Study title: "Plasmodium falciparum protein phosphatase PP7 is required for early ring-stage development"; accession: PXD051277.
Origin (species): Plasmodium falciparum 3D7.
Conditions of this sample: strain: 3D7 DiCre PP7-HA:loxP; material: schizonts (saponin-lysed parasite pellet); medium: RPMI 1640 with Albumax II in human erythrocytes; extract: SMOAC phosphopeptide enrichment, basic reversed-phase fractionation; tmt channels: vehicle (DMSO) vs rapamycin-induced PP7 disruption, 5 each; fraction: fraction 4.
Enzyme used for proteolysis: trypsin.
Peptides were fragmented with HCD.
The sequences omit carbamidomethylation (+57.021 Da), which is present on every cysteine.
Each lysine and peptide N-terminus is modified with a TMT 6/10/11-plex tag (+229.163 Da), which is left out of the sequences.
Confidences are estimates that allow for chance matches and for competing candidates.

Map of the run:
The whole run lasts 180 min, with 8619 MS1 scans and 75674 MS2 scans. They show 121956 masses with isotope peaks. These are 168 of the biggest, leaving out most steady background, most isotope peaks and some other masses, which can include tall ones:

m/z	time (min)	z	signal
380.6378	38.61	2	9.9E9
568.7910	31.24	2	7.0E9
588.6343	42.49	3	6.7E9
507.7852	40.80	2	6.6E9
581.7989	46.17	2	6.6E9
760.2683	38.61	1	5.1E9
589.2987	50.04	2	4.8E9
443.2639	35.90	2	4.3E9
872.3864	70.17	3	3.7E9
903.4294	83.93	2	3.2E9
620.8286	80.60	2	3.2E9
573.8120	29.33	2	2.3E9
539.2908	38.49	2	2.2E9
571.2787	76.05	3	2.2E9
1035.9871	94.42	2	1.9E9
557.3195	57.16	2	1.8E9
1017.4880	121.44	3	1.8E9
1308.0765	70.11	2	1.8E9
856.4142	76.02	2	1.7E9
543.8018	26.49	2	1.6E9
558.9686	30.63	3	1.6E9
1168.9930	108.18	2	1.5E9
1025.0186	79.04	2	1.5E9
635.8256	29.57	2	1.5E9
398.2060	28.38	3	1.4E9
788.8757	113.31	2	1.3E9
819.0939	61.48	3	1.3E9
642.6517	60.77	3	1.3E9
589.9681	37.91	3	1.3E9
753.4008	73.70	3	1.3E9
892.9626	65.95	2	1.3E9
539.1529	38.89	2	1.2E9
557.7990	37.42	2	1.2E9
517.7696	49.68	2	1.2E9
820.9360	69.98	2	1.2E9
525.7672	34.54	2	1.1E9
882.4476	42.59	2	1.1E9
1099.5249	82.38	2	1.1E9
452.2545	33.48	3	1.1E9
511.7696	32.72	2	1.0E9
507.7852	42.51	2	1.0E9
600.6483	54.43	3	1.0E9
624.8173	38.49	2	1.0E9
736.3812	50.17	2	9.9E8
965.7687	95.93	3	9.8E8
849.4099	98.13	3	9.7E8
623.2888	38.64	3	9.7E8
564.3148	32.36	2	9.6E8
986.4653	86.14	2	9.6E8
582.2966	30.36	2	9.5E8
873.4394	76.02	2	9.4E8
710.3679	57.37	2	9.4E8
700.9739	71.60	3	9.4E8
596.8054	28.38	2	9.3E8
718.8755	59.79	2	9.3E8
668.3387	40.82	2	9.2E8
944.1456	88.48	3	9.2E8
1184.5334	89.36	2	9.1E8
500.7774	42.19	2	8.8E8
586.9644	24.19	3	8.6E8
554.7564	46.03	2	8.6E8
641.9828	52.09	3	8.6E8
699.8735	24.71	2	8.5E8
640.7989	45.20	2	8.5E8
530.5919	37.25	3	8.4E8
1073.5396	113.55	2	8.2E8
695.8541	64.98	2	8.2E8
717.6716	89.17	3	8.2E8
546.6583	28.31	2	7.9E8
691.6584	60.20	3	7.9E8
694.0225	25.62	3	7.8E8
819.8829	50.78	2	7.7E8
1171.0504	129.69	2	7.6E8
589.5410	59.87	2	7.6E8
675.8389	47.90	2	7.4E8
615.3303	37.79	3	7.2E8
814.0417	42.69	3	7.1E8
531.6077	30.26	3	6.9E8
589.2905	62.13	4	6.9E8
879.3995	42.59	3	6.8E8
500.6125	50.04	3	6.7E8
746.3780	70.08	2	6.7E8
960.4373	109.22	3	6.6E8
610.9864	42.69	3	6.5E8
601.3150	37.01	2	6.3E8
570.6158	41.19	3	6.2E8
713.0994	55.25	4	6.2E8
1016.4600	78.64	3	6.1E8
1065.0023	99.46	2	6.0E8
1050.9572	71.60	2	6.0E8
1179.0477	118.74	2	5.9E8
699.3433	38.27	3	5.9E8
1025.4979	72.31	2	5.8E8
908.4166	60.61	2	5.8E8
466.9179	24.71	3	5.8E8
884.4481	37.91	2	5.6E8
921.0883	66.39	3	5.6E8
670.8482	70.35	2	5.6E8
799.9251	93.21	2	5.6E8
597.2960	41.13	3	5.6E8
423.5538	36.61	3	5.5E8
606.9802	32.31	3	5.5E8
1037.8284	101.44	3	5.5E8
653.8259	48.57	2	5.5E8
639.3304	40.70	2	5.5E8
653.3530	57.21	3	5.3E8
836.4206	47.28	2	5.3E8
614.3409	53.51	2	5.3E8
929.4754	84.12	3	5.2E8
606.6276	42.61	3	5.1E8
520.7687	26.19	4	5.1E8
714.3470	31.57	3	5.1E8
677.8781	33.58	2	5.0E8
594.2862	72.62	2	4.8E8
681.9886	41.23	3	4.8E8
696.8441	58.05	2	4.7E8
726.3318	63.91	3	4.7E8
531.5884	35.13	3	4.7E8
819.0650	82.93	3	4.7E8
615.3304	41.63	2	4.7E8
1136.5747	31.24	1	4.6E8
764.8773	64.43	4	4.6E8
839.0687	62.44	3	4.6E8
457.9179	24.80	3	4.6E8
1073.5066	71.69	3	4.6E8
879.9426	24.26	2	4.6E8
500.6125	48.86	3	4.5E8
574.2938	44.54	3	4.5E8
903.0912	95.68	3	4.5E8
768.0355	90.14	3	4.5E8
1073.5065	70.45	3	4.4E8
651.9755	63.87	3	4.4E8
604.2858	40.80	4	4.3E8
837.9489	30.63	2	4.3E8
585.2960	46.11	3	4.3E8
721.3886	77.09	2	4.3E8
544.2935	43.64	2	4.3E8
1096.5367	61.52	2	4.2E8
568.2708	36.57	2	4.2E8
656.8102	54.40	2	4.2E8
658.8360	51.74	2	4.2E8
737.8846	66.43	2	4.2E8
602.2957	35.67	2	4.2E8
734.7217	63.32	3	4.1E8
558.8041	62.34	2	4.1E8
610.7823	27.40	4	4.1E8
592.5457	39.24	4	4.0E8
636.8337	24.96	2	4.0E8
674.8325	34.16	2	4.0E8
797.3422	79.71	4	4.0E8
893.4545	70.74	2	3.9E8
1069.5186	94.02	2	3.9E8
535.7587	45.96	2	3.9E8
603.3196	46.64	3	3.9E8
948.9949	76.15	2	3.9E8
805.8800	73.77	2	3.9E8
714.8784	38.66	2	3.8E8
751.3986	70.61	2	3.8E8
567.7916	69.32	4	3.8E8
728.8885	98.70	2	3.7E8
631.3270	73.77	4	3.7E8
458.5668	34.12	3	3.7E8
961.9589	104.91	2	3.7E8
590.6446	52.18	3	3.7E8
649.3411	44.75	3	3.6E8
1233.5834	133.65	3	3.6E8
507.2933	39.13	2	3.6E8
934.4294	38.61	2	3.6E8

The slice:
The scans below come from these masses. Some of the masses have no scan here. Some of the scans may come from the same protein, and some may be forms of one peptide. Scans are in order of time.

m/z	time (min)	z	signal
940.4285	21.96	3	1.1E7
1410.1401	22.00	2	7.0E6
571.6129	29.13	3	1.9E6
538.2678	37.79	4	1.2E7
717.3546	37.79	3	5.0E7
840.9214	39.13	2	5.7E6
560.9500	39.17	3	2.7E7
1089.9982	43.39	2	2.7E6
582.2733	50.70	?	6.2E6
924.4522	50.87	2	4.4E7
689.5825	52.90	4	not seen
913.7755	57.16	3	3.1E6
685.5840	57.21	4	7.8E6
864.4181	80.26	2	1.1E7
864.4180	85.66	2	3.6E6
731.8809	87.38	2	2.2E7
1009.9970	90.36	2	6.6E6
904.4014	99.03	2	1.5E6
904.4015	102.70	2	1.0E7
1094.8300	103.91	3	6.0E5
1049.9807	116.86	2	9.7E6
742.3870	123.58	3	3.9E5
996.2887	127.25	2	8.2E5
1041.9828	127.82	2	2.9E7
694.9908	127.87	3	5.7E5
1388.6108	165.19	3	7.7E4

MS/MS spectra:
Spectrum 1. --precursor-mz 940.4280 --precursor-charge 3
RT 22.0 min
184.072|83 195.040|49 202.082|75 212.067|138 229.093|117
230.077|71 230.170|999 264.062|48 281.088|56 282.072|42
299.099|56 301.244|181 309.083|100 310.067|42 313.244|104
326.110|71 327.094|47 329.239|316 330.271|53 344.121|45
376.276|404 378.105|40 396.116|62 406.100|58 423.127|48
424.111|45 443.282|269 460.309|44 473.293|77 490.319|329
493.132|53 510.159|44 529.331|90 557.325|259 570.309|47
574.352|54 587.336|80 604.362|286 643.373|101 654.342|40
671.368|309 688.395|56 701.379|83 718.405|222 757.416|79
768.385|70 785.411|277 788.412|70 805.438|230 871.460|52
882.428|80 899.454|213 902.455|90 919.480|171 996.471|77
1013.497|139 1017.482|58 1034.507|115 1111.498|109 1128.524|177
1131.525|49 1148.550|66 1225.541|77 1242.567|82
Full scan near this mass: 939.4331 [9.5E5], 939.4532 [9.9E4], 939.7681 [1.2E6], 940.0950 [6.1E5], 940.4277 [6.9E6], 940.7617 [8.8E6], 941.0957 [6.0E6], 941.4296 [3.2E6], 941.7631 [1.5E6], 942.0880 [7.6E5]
Explained peaks:
ion	m/z
NS-H2O internal	184.072
NS internal	202.082
NN internal	229.093
ND internal	230.077
cleaved tag	230.170
a1	301.244
b1	329.239
NND internal	344.121
y1	376.276
b2	443.282
y2-NH3	473.293
y2	490.319
a3	529.331
b3	557.325
y3-NH3	587.336
y3	604.362
a4	643.373
b4-NH3	654.342
b4	671.368
y4-NH3	701.379
y4	718.405
a5	757.416
b5-NH3	768.385
b5	785.411
y5-NH3	788.412
y5	805.438
a6	871.460
b6-NH3	882.428
b6	899.454
y6-NH3	902.455
y6	919.480
b7-NH3	996.471
b7	1013.497
y7-NH3	1017.482
y7	1034.507
b8-NH3	1111.498
b8	1128.524
y8-NH3	1131.525
y8	1148.550
b9-NH3	1225.541
b9	1242.567
Putative IDs: {"VNNNNNNDNSNNNNDNSNNNK": 0.99}
Protein: 3-hydroxyisobutyryl-CoA hydrolase (PF3D7_1240000, Q8I523)

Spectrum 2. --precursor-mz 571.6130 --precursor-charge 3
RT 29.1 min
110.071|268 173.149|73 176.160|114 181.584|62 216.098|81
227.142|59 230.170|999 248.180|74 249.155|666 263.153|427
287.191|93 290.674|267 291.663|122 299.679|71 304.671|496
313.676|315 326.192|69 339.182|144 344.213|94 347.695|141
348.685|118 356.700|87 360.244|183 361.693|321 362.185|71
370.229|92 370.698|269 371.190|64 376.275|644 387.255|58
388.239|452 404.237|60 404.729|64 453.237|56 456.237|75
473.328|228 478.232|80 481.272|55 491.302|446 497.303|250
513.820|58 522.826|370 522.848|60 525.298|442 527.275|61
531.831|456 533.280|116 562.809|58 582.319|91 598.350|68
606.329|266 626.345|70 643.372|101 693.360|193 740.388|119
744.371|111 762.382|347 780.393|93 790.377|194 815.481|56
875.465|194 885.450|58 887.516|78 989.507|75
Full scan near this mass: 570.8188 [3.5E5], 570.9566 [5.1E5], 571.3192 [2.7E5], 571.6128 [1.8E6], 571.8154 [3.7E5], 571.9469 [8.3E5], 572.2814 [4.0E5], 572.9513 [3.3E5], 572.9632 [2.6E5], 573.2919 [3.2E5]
Explained peaks:
ion	m/z
immonium H	110.071
TN internal	216.098
cleaved tag	230.170
b3²⁺	263.153
b1	287.191
b4-H2O²⁺	304.671
b4²⁺	313.676
a2	360.244
b5-H2O²⁺	361.693
b5-NH3²⁺	362.185
b2-H2O	370.229
b5²⁺	370.698
y1	376.275
b2	388.239
y2	491.302
a3	497.303
b3	525.298
a4	598.350
y3	606.329
b4	626.345
y4	693.360
b5	740.388
y5-H3PO4	762.382
y6-H3PO4	875.465
y7-H3PO4	989.507
Putative IDs: {"GTHTNIS[Phospho]SDDK": 0.95}
Protein: Uncharacterized protein PF13_0277 (PF13_0277, Q8IDG7)

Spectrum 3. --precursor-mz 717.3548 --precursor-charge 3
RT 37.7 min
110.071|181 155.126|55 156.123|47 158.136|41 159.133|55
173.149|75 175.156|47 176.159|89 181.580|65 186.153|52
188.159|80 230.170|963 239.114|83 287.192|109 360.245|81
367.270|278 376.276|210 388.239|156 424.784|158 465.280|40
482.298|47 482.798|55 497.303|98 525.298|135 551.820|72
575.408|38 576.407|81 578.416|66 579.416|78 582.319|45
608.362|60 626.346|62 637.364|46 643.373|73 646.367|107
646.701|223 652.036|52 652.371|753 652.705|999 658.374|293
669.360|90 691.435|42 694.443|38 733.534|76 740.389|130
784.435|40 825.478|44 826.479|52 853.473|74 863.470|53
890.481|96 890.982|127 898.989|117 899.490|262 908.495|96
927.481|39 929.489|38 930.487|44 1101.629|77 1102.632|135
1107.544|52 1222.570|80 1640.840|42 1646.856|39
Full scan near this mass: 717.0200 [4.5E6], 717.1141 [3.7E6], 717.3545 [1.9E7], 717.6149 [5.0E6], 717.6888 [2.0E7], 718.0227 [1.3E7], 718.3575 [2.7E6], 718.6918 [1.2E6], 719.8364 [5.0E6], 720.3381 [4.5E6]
Against scan 2, the neutral mass is about 437.23 Da heavier. Shared peaks include that scan's b1, b2, b3, b4, b5 and y1.
Explained peaks:
ion	m/z
immonium H	110.071
cleaved tag	230.170
b1	287.192
a2	360.245
y2²⁺	367.270
y1	376.276
b2	388.239
y3²⁺	424.784
y4²⁺	482.298
y4²⁺ M+1	482.798
a3	497.303
b3	525.298
b4	626.346
y2	733.534
b5	740.389
a6	825.478
b6	853.473
Putative IDs: {"GTHTNIS[Phospho]S[Phospho]DDKK": 0.99}
Protein: Uncharacterized protein PF13_0277 (PF13_0277, Q8IDG7)

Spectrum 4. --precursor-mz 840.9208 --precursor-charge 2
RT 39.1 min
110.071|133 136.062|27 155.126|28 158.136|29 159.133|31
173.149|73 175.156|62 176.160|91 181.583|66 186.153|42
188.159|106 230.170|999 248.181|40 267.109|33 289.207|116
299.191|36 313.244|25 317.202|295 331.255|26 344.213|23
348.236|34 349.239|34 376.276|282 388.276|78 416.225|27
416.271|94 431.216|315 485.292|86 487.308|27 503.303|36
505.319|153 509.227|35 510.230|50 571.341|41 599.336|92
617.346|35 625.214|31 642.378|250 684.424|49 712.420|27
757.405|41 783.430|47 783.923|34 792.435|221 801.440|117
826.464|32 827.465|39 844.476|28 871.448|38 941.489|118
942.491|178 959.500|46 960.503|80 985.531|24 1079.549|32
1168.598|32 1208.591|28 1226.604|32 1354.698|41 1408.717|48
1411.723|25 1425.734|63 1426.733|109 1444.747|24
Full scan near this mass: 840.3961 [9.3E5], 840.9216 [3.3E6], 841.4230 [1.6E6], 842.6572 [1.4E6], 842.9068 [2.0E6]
Explained peaks:
ion	m/z
immonium H	110.071
cleaved tag	230.170
a1	289.207
b1	317.202
y1	376.276
a2	388.276
b2	416.271
b3-H3PO4	485.292
y2-H2O	487.308
y2	505.319
b4-H3PO4	599.336
y3	642.378
b5-H3PO4	712.420
y4	757.405
b6-H3PO4	826.464
y5	871.448
b7-H3PO4	941.489
Putative IDs: {"SVS[Phospho]NLNDHEK": 0.99}
Protein: Uncharacterized protein PF13_0277 (PF13_0277, Q8IDG7)

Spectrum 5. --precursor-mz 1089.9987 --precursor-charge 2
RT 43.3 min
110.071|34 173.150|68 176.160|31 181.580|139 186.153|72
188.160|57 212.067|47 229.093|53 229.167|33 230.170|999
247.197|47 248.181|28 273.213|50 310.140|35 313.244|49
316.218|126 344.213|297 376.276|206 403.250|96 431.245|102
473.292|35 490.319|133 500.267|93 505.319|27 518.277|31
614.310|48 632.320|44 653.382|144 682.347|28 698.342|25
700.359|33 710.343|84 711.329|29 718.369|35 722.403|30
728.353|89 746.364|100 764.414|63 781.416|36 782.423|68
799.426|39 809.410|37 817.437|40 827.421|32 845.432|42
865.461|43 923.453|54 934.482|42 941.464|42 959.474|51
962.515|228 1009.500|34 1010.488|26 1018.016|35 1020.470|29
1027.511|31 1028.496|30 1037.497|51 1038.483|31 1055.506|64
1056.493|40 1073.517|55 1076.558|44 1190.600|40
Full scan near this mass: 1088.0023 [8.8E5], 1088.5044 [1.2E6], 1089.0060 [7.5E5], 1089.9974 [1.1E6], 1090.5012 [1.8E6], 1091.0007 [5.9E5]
Explained peaks:
ion	m/z
cleaved tag	230.170
a1	316.218
b1	344.213
y1	376.276
a2	403.250
b2	431.245
y2-NH3	473.292
y2	490.319
b3-H2O	500.267
b3	518.277
b4-H2O	614.310
b4	632.320
a5	718.369
b5-H2O	728.353
b5	746.364
a6	817.437
b6-H2O	827.421
b6	845.432
b7-H2O	941.464
b7	959.474
b8-H2O	1055.506
b8-NH3	1056.493
b8	1073.517
Putative IDs: {"NSSNNVNNPM[Oxidation]EY[Phospho]NK": 0.80, "NSS[Phospho]NNVNNPM[Oxidation]EYNK": 0.15}
These differ only in where the modification sits.
Protein: Uncharacterized protein PF13_0277 (PF13_0277, Q8IDG7)

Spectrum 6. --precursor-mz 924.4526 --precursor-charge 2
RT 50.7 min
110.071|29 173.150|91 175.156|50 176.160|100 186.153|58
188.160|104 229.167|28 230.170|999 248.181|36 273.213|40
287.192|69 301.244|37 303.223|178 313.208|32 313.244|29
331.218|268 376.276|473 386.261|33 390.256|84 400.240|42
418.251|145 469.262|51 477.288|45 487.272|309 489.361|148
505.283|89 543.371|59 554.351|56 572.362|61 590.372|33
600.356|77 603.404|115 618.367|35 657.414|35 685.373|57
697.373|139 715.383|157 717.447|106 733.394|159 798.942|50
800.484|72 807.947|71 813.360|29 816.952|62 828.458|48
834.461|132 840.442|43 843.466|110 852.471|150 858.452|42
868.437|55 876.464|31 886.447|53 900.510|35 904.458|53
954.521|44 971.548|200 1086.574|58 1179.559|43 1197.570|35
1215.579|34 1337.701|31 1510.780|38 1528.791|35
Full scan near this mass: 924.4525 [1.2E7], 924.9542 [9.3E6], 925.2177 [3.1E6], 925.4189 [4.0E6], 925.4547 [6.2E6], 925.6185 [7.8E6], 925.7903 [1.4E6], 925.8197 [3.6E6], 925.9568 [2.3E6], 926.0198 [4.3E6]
Explained peaks:
ion	m/z
cleaved tag	230.170
a1	303.223
b1	331.218
y1	376.276
a2	390.256
b2-H2O	400.240
b2	418.251
b3-H3PO4	487.272
y2	489.361
b4-H3PO4	600.356
y3	603.404
b5-H3PO4	715.383
y4	717.447
y5-CH4SO	800.484
b5	813.360
b7-H3PO4	886.447
y7-CH4SO	971.548
y8-CH4SO	1086.574
Putative IDs: {"TSS[Phospho]IDGNM[Oxidation]NNIK": 0.95}
Protein: PPPDE peptidase domain-containing protein, putative (PF3D7_1217900, Q8I5M9)

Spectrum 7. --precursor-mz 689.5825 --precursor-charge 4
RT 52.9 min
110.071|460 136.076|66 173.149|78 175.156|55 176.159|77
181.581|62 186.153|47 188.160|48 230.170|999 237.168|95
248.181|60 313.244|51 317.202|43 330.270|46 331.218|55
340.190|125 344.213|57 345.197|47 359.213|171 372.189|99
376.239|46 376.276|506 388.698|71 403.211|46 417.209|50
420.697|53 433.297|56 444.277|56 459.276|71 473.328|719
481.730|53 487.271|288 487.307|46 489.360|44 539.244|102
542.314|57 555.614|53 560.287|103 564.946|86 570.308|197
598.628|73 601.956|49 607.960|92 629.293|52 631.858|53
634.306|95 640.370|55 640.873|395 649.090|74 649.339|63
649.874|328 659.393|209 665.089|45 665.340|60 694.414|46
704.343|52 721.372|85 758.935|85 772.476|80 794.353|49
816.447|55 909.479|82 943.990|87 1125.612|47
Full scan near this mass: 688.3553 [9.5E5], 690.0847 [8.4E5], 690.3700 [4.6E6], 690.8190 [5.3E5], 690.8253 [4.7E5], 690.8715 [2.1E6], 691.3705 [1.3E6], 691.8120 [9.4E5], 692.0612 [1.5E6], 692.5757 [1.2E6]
Explained peaks:
ion	m/z
immonium H	110.071
cleaved tag	230.170
y2²⁺	237.168
a1	331.218
b1	359.213
y1	376.276
b5-H3PO4²⁺	420.697
a2	459.276
y2	473.328
b2	487.271
EK internal	487.307
b3-CH4SO	570.308
b3	634.306
y4	659.393
prec-H3PO4⁴⁺	665.089
prec-H3PO4⁴⁺ M+1	665.340
y8²⁺	694.414
y9²⁺	758.935
y5	772.476
y10²⁺	816.447
y12²⁺	909.479
y13-H3PO4²⁺	943.990
Putative IDs: {"EQM[Oxidation]HS[Phospho]GEDEKEELGEPK": 0.99}
Protein: Uncharacterized protein PF13_0277 (PF13_0277, Q8IDG7)

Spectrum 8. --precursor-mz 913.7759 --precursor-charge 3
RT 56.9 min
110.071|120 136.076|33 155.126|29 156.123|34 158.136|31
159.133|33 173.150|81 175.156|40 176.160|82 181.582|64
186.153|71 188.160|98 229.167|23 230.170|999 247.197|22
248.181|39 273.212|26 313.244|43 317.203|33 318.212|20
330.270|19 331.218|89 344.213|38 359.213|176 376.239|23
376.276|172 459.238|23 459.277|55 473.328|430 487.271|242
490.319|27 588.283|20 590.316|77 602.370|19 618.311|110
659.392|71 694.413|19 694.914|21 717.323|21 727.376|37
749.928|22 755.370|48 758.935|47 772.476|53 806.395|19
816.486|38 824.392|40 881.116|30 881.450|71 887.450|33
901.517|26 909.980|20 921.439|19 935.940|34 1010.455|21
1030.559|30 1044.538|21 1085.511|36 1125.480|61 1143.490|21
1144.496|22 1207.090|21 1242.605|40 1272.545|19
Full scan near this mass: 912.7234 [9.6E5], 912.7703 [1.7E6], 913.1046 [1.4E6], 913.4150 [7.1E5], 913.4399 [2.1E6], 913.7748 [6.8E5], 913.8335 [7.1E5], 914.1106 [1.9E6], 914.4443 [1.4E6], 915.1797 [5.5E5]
Against scan 7, the neutral mass is about 16.00 Da lighter. Recurring here: that scan's b1, b2, y1, y2, y4, y5, y8²⁺ and y9²⁺. Shifted by that mass: scan 7's b3 to 618.311.
Explained peaks:
ion	m/z
immonium H	110.071
cleaved tag	230.170
a1	331.218
b1	359.213
y1	376.276
a2	459.277
y2	473.328
b2	487.271
a3	590.316
y3	602.370
b3	618.311
y4	659.392
y8²⁺	694.413
y8²⁺ M+1	694.914
a4	727.376
y9-H2O²⁺	749.928
b4	755.370
y9²⁺	758.935
y5	772.476
b10-H3PO4²⁺	806.395
b5-H3PO4	824.392
prec-H3PO4³⁺	881.116
prec-H3PO4³⁺ M+1	881.450
y6	901.517
b7-H3PO4	1010.455
y7	1030.559
b8-H3PO4	1125.480
Putative IDs: {"EQMHS[Phospho]GEDEKEELGEPK": 0.99}
Protein: Uncharacterized protein PF13_0277 (PF13_0277, Q8IDG7)

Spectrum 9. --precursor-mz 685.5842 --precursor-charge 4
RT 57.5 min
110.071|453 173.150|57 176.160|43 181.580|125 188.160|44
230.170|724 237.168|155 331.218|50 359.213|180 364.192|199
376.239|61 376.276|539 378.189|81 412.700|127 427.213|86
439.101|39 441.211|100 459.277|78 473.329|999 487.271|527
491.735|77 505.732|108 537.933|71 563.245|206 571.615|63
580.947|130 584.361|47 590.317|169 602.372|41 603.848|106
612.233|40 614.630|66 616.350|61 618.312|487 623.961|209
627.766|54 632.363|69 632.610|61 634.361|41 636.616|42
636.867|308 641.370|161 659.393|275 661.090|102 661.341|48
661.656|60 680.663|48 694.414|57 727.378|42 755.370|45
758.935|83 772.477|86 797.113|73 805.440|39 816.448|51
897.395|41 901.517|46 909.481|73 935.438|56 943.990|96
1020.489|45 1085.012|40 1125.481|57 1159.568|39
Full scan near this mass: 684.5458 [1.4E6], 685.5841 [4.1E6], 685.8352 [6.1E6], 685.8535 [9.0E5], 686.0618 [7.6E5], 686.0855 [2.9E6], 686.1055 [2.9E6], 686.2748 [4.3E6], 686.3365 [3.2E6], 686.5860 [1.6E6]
Same neutral mass as scan 8, at another charge. The peaks in common include that scan's y1, y2, y3, y4, y5, y6, y8²⁺ and y9²⁺.
Explained peaks:
ion	m/z
immonium H	110.071
cleaved tag	230.170
y2²⁺	237.168
a1	331.218
b1	359.213
y1	376.276
b4²⁺	378.189
b5-H3PO4²⁺	412.700
b6-H3PO4²⁺	441.211
a2	459.277
y2	473.329
b2	487.271
b7-H3PO4²⁺	505.732
b8-H3PO4²⁺	563.245
y3-H2O	584.361
a3	590.317
y3	602.372
b8²⁺	612.233
EKE internal	616.350
b3	618.312
b9-H3PO4²⁺	627.766
y4	659.393
prec-H3PO4⁴⁺	661.090
prec-H3PO4⁴⁺ M+1	661.341
y8²⁺	694.414
a4	727.378
b4	755.370
y9²⁺	758.935
y5	772.477
y10²⁺	816.448
y6	901.517
y12²⁺	909.481
b12-H3PO4²⁺	935.438
y13-H3PO4²⁺	943.990
b14-H3PO4²⁺	1020.489
b15-H3PO4²⁺	1085.012
b8-H3PO4	1125.481
Putative IDs: {"EQMHS[Phospho]GEDEKEELGEPK": 0.99}
Protein: Uncharacterized protein PF13_0277 (PF13_0277, Q8IDG7)

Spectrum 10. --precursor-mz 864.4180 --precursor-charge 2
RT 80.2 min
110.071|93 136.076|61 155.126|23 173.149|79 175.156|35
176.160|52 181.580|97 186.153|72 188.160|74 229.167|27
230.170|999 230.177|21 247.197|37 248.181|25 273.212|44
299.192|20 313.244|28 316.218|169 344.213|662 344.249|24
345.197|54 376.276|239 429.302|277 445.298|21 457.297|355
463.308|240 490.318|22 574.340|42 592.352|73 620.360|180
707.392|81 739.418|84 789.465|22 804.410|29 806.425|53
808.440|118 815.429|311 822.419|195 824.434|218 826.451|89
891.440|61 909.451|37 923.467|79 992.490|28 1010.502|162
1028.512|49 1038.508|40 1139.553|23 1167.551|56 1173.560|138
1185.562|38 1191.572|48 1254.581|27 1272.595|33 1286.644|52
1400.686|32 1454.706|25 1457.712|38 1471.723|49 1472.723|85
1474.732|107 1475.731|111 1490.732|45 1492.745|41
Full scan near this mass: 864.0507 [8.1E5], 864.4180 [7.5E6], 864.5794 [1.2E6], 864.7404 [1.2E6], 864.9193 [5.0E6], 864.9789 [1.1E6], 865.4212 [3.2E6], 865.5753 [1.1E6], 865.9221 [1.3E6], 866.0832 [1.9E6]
Explained peaks:
ion	m/z
immonium Y	136.076
cleaved tag	230.170
a1	316.218
b1	344.213
y1	376.276
a2	429.302
y2-H2O	445.298
b2	457.297
y2	463.308
y3-H2O	574.340
y3	592.352
b3	620.360
b4	707.392
y4	739.418
b5-H2O	804.410
y5-H3PO4	808.440
prec-H3PO4²⁺	815.429
b5	822.419
b6-H3PO4	891.440
y6-H3PO4	923.467
y7-H3PO4	1010.502
b7-H3PO4	1038.508
b8-H3PO4	1167.551
y8-H3PO4	1173.560
b9-H3PO4	1254.581
y9-H3PO4	1286.644
Putative IDs: {"NIYSDS[Phospho]FESK": 0.99}
Protein: Uncharacterized protein PF13_0277 (PF13_0277, Q8IDG7)

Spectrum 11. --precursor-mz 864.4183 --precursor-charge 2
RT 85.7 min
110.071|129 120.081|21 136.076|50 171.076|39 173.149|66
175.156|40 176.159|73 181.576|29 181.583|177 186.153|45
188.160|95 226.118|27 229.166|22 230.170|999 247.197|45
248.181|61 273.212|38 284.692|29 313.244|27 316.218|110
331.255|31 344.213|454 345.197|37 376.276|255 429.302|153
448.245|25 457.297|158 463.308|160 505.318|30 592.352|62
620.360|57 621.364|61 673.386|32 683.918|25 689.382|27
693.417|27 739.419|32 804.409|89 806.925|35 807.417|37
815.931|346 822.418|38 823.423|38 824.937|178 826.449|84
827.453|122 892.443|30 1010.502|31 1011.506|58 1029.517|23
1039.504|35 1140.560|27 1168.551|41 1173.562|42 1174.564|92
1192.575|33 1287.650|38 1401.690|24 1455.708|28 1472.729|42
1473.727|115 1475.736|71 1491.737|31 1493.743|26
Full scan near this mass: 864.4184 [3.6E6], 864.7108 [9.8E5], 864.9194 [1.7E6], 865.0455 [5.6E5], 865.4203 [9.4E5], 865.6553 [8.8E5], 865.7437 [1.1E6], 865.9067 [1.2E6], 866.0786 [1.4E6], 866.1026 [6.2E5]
Same precursor as scan 10, but 5 min later. A modification may sit on another residue here, which would move the fragments between the two sites. The peaks in common include scan 10's b1, b2, b3, y1, y2, y3 and y4.
Explained peaks:
ion	m/z
immonium F	120.081
immonium Y	136.076
cleaved tag	230.170
a1	316.218
b1	344.213
y1	376.276
a2	429.302
b2	457.297
y2	463.308
y3	592.352
b3	620.360
b4-H3PO4	689.382
y4	739.419
b5-H3PO4	804.409
y5	826.449
y7-H3PO4	1010.502
y8-H3PO4	1173.562
Putative IDs: {"NIYS[Phospho]DSFESK": 0.95}
Protein: Uncharacterized protein PF13_0277 (PF13_0277, Q8IDG7)

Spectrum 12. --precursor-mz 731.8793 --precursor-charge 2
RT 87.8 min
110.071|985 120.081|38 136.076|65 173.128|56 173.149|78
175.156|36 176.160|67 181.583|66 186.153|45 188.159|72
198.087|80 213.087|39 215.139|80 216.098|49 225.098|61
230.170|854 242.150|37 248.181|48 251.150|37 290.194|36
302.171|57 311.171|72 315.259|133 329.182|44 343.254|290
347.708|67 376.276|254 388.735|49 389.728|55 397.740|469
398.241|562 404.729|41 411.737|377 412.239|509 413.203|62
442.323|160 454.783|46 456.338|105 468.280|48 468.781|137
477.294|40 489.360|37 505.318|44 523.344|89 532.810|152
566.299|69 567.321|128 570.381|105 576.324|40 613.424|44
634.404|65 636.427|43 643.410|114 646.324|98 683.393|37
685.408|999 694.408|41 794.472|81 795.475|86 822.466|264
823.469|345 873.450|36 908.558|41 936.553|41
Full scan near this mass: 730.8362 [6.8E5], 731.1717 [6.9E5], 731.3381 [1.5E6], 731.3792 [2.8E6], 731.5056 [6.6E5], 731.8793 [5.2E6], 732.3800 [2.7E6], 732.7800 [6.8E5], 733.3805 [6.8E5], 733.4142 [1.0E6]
Explained peaks:
ion	m/z
immonium H	110.071
y2-H2O	215.139
cleaved tag	230.170
y3-H3PO4	302.171
a1	315.259
b1	343.254
b5²⁺	411.737
b2	456.338
b6²⁺	468.280
b3	570.381
b4	685.408
a5	794.472
b5	822.466
Putative IDs: {"IINDHIQS[Phospho]LT": 0.65}
Protein: PPPDE peptidase domain-containing protein, putative (PF3D7_1217900, Q8I5M9), if the peptide is right

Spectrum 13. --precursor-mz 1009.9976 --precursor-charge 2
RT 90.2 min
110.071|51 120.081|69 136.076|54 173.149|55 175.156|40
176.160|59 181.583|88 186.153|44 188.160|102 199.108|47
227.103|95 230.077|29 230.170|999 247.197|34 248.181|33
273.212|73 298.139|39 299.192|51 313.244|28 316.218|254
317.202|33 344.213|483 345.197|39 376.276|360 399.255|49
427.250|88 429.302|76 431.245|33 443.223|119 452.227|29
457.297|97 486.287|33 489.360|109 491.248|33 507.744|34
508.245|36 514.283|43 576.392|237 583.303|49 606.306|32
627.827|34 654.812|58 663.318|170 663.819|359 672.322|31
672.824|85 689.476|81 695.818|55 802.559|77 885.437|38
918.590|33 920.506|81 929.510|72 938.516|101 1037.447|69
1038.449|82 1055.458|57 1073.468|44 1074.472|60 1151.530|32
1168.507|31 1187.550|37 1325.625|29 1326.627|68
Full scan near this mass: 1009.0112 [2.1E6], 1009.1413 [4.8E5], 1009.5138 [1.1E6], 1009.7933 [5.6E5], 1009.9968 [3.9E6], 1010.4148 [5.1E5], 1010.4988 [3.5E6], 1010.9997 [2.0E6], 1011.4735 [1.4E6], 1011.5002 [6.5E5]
Explained peaks:
ion	m/z
cleaved tag	230.170
a1	316.218
b1	344.213
y1	376.276
b2-CH4SO	427.250
y2	489.360
b2	491.248
y3	576.392
y4	689.476
y5	802.559
Putative IDs: {"NM[Oxidation]S[Phospho]SNENDIISLK": 0.55, "NM[Oxidation]SS[Phospho]NENDIISLK": 0.45}
These differ only in where the modification sits.
Protein: PPPDE peptidase domain-containing protein, putative (PF3D7_1217900, Q8I5M9)

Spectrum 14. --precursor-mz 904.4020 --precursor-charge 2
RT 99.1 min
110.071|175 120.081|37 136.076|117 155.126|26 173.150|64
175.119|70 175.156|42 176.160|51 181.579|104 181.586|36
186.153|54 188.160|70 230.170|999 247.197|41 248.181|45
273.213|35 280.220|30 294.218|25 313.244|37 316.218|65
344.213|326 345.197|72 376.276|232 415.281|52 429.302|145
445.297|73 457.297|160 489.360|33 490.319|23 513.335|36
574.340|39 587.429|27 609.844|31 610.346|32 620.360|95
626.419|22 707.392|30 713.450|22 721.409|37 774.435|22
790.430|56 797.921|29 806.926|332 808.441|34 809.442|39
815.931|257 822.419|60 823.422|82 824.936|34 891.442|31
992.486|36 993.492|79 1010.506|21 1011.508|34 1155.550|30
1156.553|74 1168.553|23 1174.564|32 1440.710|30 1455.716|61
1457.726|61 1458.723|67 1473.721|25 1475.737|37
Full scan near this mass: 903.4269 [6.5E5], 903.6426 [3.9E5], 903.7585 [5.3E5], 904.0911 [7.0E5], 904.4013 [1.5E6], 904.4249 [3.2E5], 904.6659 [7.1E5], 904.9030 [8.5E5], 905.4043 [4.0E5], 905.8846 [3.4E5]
Against scan 11, this peptide measures about 79.97 Da heavier. Shared peaks include scan 11's b1, b2, b3 and y1.
Explained peaks:
ion	m/z
immonium F	120.081
immonium Y	136.076
cleaved tag	230.170
a1	316.218
b1	344.213
y1	376.276
a2	429.302
y2-H3PO4	445.297
b2	457.297
y3-H3PO4	574.340
b3	620.360
b4	707.392
y4-H3PO4	721.409
b5	822.419
b6-H3PO4	891.442
Putative IDs: {"NIYSDS[Phospho]FES[Phospho]K": 0.95}
Protein: Uncharacterized protein PF13_0277 (PF13_0277, Q8IDG7)

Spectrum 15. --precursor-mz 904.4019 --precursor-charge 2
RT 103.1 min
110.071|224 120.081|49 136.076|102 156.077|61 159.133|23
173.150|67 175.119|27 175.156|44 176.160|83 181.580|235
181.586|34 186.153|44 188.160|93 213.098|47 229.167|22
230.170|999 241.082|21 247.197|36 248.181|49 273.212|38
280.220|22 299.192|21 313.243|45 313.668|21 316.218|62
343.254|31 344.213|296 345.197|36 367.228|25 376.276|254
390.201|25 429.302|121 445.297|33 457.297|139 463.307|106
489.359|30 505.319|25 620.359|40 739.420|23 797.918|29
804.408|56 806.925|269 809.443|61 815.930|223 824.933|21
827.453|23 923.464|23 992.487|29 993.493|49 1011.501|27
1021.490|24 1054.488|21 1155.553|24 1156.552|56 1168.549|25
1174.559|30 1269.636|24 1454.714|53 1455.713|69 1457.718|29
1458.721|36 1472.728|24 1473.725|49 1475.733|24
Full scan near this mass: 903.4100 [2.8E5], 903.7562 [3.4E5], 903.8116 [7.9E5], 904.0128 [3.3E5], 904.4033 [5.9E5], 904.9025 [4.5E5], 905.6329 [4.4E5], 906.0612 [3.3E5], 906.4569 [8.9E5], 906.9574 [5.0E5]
Same precursor as scan 14, but 4 min later. A modification may sit on another residue here, which would move the fragments between the two sites. Recurring here: that scan's b1, b2, b3 and y1.
Explained peaks:
ion	m/z
immonium F	120.081
immonium Y	136.076
cleaved tag	230.170
a1	316.218
b1	344.213
y1	376.276
a2	429.302
y2-H2O	445.297
b2	457.297
y2	463.307
b3	620.359
y4	739.420
b5-H3PO4	804.408
y6-H3PO4	923.464
Putative IDs: {"NIYS[Phospho]DS[Phospho]FESK": 0.99}
Protein: Uncharacterized protein PF13_0277 (PF13_0277, Q8IDG7)

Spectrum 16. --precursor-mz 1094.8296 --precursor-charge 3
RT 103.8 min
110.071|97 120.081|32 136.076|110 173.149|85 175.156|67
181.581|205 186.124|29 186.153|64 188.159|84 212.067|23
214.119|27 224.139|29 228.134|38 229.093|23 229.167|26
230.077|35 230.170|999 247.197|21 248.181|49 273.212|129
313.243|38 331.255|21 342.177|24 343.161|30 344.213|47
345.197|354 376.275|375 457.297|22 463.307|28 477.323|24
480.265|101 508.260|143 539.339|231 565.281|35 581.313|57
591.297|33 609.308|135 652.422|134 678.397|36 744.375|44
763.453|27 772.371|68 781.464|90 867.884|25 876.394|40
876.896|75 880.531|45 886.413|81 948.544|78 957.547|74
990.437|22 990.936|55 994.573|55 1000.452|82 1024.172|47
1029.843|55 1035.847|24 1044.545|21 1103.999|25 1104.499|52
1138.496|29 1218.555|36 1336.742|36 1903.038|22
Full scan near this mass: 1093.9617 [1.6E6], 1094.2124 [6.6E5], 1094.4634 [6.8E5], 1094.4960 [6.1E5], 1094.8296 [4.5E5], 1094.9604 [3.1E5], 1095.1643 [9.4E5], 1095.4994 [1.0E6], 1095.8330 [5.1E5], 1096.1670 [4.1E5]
Explained peaks:
ion	m/z
immonium Y	136.076
NV-CO internal	186.124
NV internal	214.119
NI internal	228.134
NN internal	229.093
DN internal	230.077
cleaved tag	230.170
NNI internal	342.177
NVE internal	343.161
b1	345.197
y1	376.275
a2	480.265
b2	508.260
y2	539.339
a3	581.313
b3-H2O	591.297
b3	609.308
y3	652.422
a4	744.375
y4-H2O	763.453
b4	772.371
y4	781.464
y5	880.531
b5	886.413
y6	994.573
b6	1000.452
Putative IDs: {"DYTYNNS[Phospho]S[Phospho]IRDNDNNINVEIYK": 0.99}
Protein: Uncharacterized protein PF13_0277 (PF13_0277, Q8IDG7)

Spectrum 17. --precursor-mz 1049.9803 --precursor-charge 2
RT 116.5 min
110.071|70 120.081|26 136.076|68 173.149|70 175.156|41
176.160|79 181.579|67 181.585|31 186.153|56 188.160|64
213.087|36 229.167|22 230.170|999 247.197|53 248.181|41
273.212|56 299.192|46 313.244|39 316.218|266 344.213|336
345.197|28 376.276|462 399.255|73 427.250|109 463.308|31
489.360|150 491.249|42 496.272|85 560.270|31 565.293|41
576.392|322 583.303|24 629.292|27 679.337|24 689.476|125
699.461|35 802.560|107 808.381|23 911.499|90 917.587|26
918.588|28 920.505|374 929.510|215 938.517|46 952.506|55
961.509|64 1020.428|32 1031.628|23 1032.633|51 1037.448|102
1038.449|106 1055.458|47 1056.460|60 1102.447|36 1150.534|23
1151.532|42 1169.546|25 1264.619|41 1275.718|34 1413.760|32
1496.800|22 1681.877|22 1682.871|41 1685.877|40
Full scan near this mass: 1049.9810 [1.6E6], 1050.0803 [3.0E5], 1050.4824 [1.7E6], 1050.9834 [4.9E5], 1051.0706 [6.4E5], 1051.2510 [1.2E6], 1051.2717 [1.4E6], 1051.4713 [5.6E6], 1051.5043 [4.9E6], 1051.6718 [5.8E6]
Explained peaks:
ion	m/z
cleaved tag	230.170
a1	316.218
b1	344.213
y1	376.276
b2-CH4SO	427.250
y2	489.360
b2	491.249
b3-H3PO4	560.270
y3	576.392
y4	689.476
y5	802.560
y6	917.587
y6 M+1	918.588
y7	1031.628
Putative IDs: {"NM[Oxidation]S[Phospho]S[Phospho]NENDIISLK": 0.99}
Protein: PPPDE peptidase domain-containing protein, putative (PF3D7_1217900, Q8I5M9)

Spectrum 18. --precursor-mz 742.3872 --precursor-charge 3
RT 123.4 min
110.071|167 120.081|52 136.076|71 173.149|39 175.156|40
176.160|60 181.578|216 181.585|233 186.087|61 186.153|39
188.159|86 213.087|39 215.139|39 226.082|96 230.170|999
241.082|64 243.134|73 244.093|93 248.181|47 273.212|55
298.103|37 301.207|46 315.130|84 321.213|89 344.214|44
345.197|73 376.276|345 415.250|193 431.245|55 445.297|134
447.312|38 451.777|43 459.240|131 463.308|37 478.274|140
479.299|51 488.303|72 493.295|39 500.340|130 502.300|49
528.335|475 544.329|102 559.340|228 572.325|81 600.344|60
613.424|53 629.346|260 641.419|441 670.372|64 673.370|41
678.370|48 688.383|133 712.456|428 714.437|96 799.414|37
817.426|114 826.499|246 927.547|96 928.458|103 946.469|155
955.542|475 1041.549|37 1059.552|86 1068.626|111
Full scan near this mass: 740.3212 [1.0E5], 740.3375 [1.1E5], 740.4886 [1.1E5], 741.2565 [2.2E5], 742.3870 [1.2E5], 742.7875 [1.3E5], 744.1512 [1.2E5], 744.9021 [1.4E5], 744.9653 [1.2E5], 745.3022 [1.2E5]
Explained peaks:
ion	m/z
AN internal	186.087
EI-CO internal	215.139
NE-H2O internal	226.082
cleaved tag	230.170
EI internal	243.134
NE internal	244.093
a1	273.212
b1	301.207
ANE internal	315.130
y1	376.276
b2	415.250
y2-H3PO4	445.297
a3	500.340
b3	528.335
y3-H3PO4	559.340
a4	613.424
b4	641.419
y4-H3PO4	688.383
b5	712.456
y5-H3PO4	817.426
b6	826.499
a7	927.547
y6-H3PO4	946.469
b7	955.542
y7-H3PO4	1059.552
b8	1068.626
Putative IDs: {"ANLLANEIIEEENS[Phospho]K": 0.99}
Protein: Uncharacterized protein (PF3D7_0204200, Q8I665)

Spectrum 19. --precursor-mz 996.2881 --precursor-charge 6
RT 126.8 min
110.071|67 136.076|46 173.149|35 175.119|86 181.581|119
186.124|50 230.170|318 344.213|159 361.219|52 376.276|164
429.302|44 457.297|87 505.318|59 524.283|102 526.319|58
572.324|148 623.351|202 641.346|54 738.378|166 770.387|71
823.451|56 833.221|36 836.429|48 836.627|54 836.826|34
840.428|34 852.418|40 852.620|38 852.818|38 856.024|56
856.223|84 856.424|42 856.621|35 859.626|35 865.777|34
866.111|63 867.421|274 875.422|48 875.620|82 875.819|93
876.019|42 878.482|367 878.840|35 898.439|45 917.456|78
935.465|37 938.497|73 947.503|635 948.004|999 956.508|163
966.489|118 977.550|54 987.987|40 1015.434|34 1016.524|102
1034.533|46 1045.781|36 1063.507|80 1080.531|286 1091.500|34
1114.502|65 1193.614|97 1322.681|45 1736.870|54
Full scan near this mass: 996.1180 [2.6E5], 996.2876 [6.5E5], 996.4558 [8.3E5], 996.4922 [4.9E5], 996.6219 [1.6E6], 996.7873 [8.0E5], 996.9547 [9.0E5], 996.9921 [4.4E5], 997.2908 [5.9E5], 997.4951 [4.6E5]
Explained peaks: none made
Putative IDs: no reliable match

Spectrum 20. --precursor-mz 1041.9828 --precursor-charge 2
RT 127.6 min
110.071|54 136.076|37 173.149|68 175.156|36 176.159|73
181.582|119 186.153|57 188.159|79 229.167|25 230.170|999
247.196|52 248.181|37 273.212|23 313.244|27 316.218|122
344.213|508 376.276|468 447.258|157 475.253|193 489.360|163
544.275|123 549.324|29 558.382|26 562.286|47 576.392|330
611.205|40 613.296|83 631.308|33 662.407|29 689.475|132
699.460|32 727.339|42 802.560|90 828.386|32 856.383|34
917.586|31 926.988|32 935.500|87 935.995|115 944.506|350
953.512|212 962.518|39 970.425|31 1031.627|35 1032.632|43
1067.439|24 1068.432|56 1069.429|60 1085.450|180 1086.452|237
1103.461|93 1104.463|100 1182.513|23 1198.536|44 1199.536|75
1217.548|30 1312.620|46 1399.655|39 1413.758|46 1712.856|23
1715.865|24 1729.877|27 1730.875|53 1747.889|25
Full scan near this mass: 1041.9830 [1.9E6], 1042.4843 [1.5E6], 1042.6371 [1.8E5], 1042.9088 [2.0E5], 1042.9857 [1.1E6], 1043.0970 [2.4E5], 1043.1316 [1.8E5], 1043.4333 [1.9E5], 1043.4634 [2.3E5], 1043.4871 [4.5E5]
Compared with scan 17, this peptide measures about 15.99 Da lighter. The peaks in common include that scan's b1, y1, y2, y3, y4, y5, y6 and y7. Shifted by that mass: scan 17's b2 to 475.253.
Explained peaks:
ion	m/z
cleaved tag	230.170
a1	316.218
b1	344.213
y1	376.276
a2	447.258
b2	475.253
y2	489.360
b3-H3PO4	544.275
y3-H2O	558.382
y3	576.392
y4	689.475
y5	802.560
y6	917.586
y7	1031.627
y7 M+1	1032.632
Putative IDs: {"NMS[Phospho]S[Phospho]NENDIISLK": 0.99}
Protein: PPPDE peptidase domain-containing protein, putative (PF3D7_1217900, Q8I5M9)

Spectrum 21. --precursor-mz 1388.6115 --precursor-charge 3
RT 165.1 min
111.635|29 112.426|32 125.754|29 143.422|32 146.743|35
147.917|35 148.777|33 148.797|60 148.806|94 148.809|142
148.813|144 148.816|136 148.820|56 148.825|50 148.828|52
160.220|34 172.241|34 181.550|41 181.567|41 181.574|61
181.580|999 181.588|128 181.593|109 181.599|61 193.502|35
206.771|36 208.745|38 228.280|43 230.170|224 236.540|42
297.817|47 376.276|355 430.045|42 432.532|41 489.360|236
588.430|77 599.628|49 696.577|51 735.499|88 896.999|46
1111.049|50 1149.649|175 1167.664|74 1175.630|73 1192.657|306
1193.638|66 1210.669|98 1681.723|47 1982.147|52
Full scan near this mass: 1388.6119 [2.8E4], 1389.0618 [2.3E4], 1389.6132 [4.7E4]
Explained peaks: none made
Putative IDs: no peptide assigned

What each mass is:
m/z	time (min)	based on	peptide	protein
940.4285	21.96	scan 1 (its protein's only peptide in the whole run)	VNNNNNNDNSNNNNDNSNNNK	3-hydroxyisobutyryl-CoA hydrolase (Q8I523) (rests on one peptide)
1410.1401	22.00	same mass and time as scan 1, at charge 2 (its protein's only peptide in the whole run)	VNNNNNNDNSNNNNDNSNNNK	3-hydroxyisobutyryl-CoA hydrolase (Q8I523) (rests on one peptide)
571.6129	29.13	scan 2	GTHTNIS[Phospho]SDDK	PF13_0277
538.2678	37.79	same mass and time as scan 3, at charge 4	GTHTNIS[Phospho]S[Phospho]DDKK	PF13_0277
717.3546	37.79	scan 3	GTHTNIS[Phospho]S[Phospho]DDKK	PF13_0277
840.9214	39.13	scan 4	SVS[Phospho]NLNDHEK	PF13_0277
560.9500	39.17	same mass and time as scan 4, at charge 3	SVS[Phospho]NLNDHEK	PF13_0277
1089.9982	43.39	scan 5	NSSNNVNNPM[Oxidation]EY[Phospho]NK (site uncertain)	PF13_0277
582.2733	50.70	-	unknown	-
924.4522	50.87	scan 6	TSS[Phospho]IDGNM[Oxidation]NNIK	PPPDE peptidase domain-containing protein, putative (Q8I5M9)
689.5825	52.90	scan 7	EQM[Oxidation]HS[Phospho]GEDEKEELGEPK	PF13_0277
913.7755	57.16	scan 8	EQMHS[Phospho]GEDEKEELGEPK	PF13_0277
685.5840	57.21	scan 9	EQMHS[Phospho]GEDEKEELGEPK	PF13_0277
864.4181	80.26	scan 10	NIYSDS[Phospho]FESK	PF13_0277
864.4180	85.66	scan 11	NIYS[Phospho]DSFESK	PF13_0277
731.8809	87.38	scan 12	IINDHIQS[Phospho]LT (uncertain)	PPPDE peptidase domain-containing protein, putative (Q8I5M9), if the peptide is right
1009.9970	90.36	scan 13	NM[Oxidation]S[Phospho]SNENDIISLK (site uncertain)	PPPDE peptidase domain-containing protein, putative (Q8I5M9)
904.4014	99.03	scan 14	NIYSDS[Phospho]FES[Phospho]K	PF13_0277
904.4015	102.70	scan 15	NIYS[Phospho]DS[Phospho]FESK	PF13_0277
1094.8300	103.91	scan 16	DYTYNNS[Phospho]S[Phospho]IRDNDNNINVEIYK	PF13_0277
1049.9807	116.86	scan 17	NM[Oxidation]S[Phospho]S[Phospho]NENDIISLK	PPPDE peptidase domain-containing protein, putative (Q8I5M9)
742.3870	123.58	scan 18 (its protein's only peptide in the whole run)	ANLLANEIIEEENS[Phospho]K	Uncharacterized protein (Q8I665) (rests on one peptide)
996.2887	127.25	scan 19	unknown	-
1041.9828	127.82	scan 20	NMS[Phospho]S[Phospho]NENDIISLK	PPPDE peptidase domain-containing protein, putative (Q8I5M9)
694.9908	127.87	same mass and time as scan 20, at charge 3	NMS[Phospho]S[Phospho]NENDIISLK	PPPDE peptidase domain-containing protein, putative (Q8I5M9)
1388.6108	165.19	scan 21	unknown	-

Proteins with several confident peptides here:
- Scans 2, 3, 4, 5, 7, 8, 9, 10, 11, 14, 15 and 16: 7 peptides of Uncharacterized protein PF13_0277 (PF13_0277, Q8IDG7). These scans cover residues 569-580, 602-611, 974-990, 1734-1769 and 1850-1859 of its 2068 residues.
- Scans 6, 13, 17 and 20: 2 peptides of PPPDE peptidase domain-containing protein, putative (PF3D7_1217900, Q8I5M9). These scans cover residues 214-238 of its 483 residues. Scan 12 may belong here too.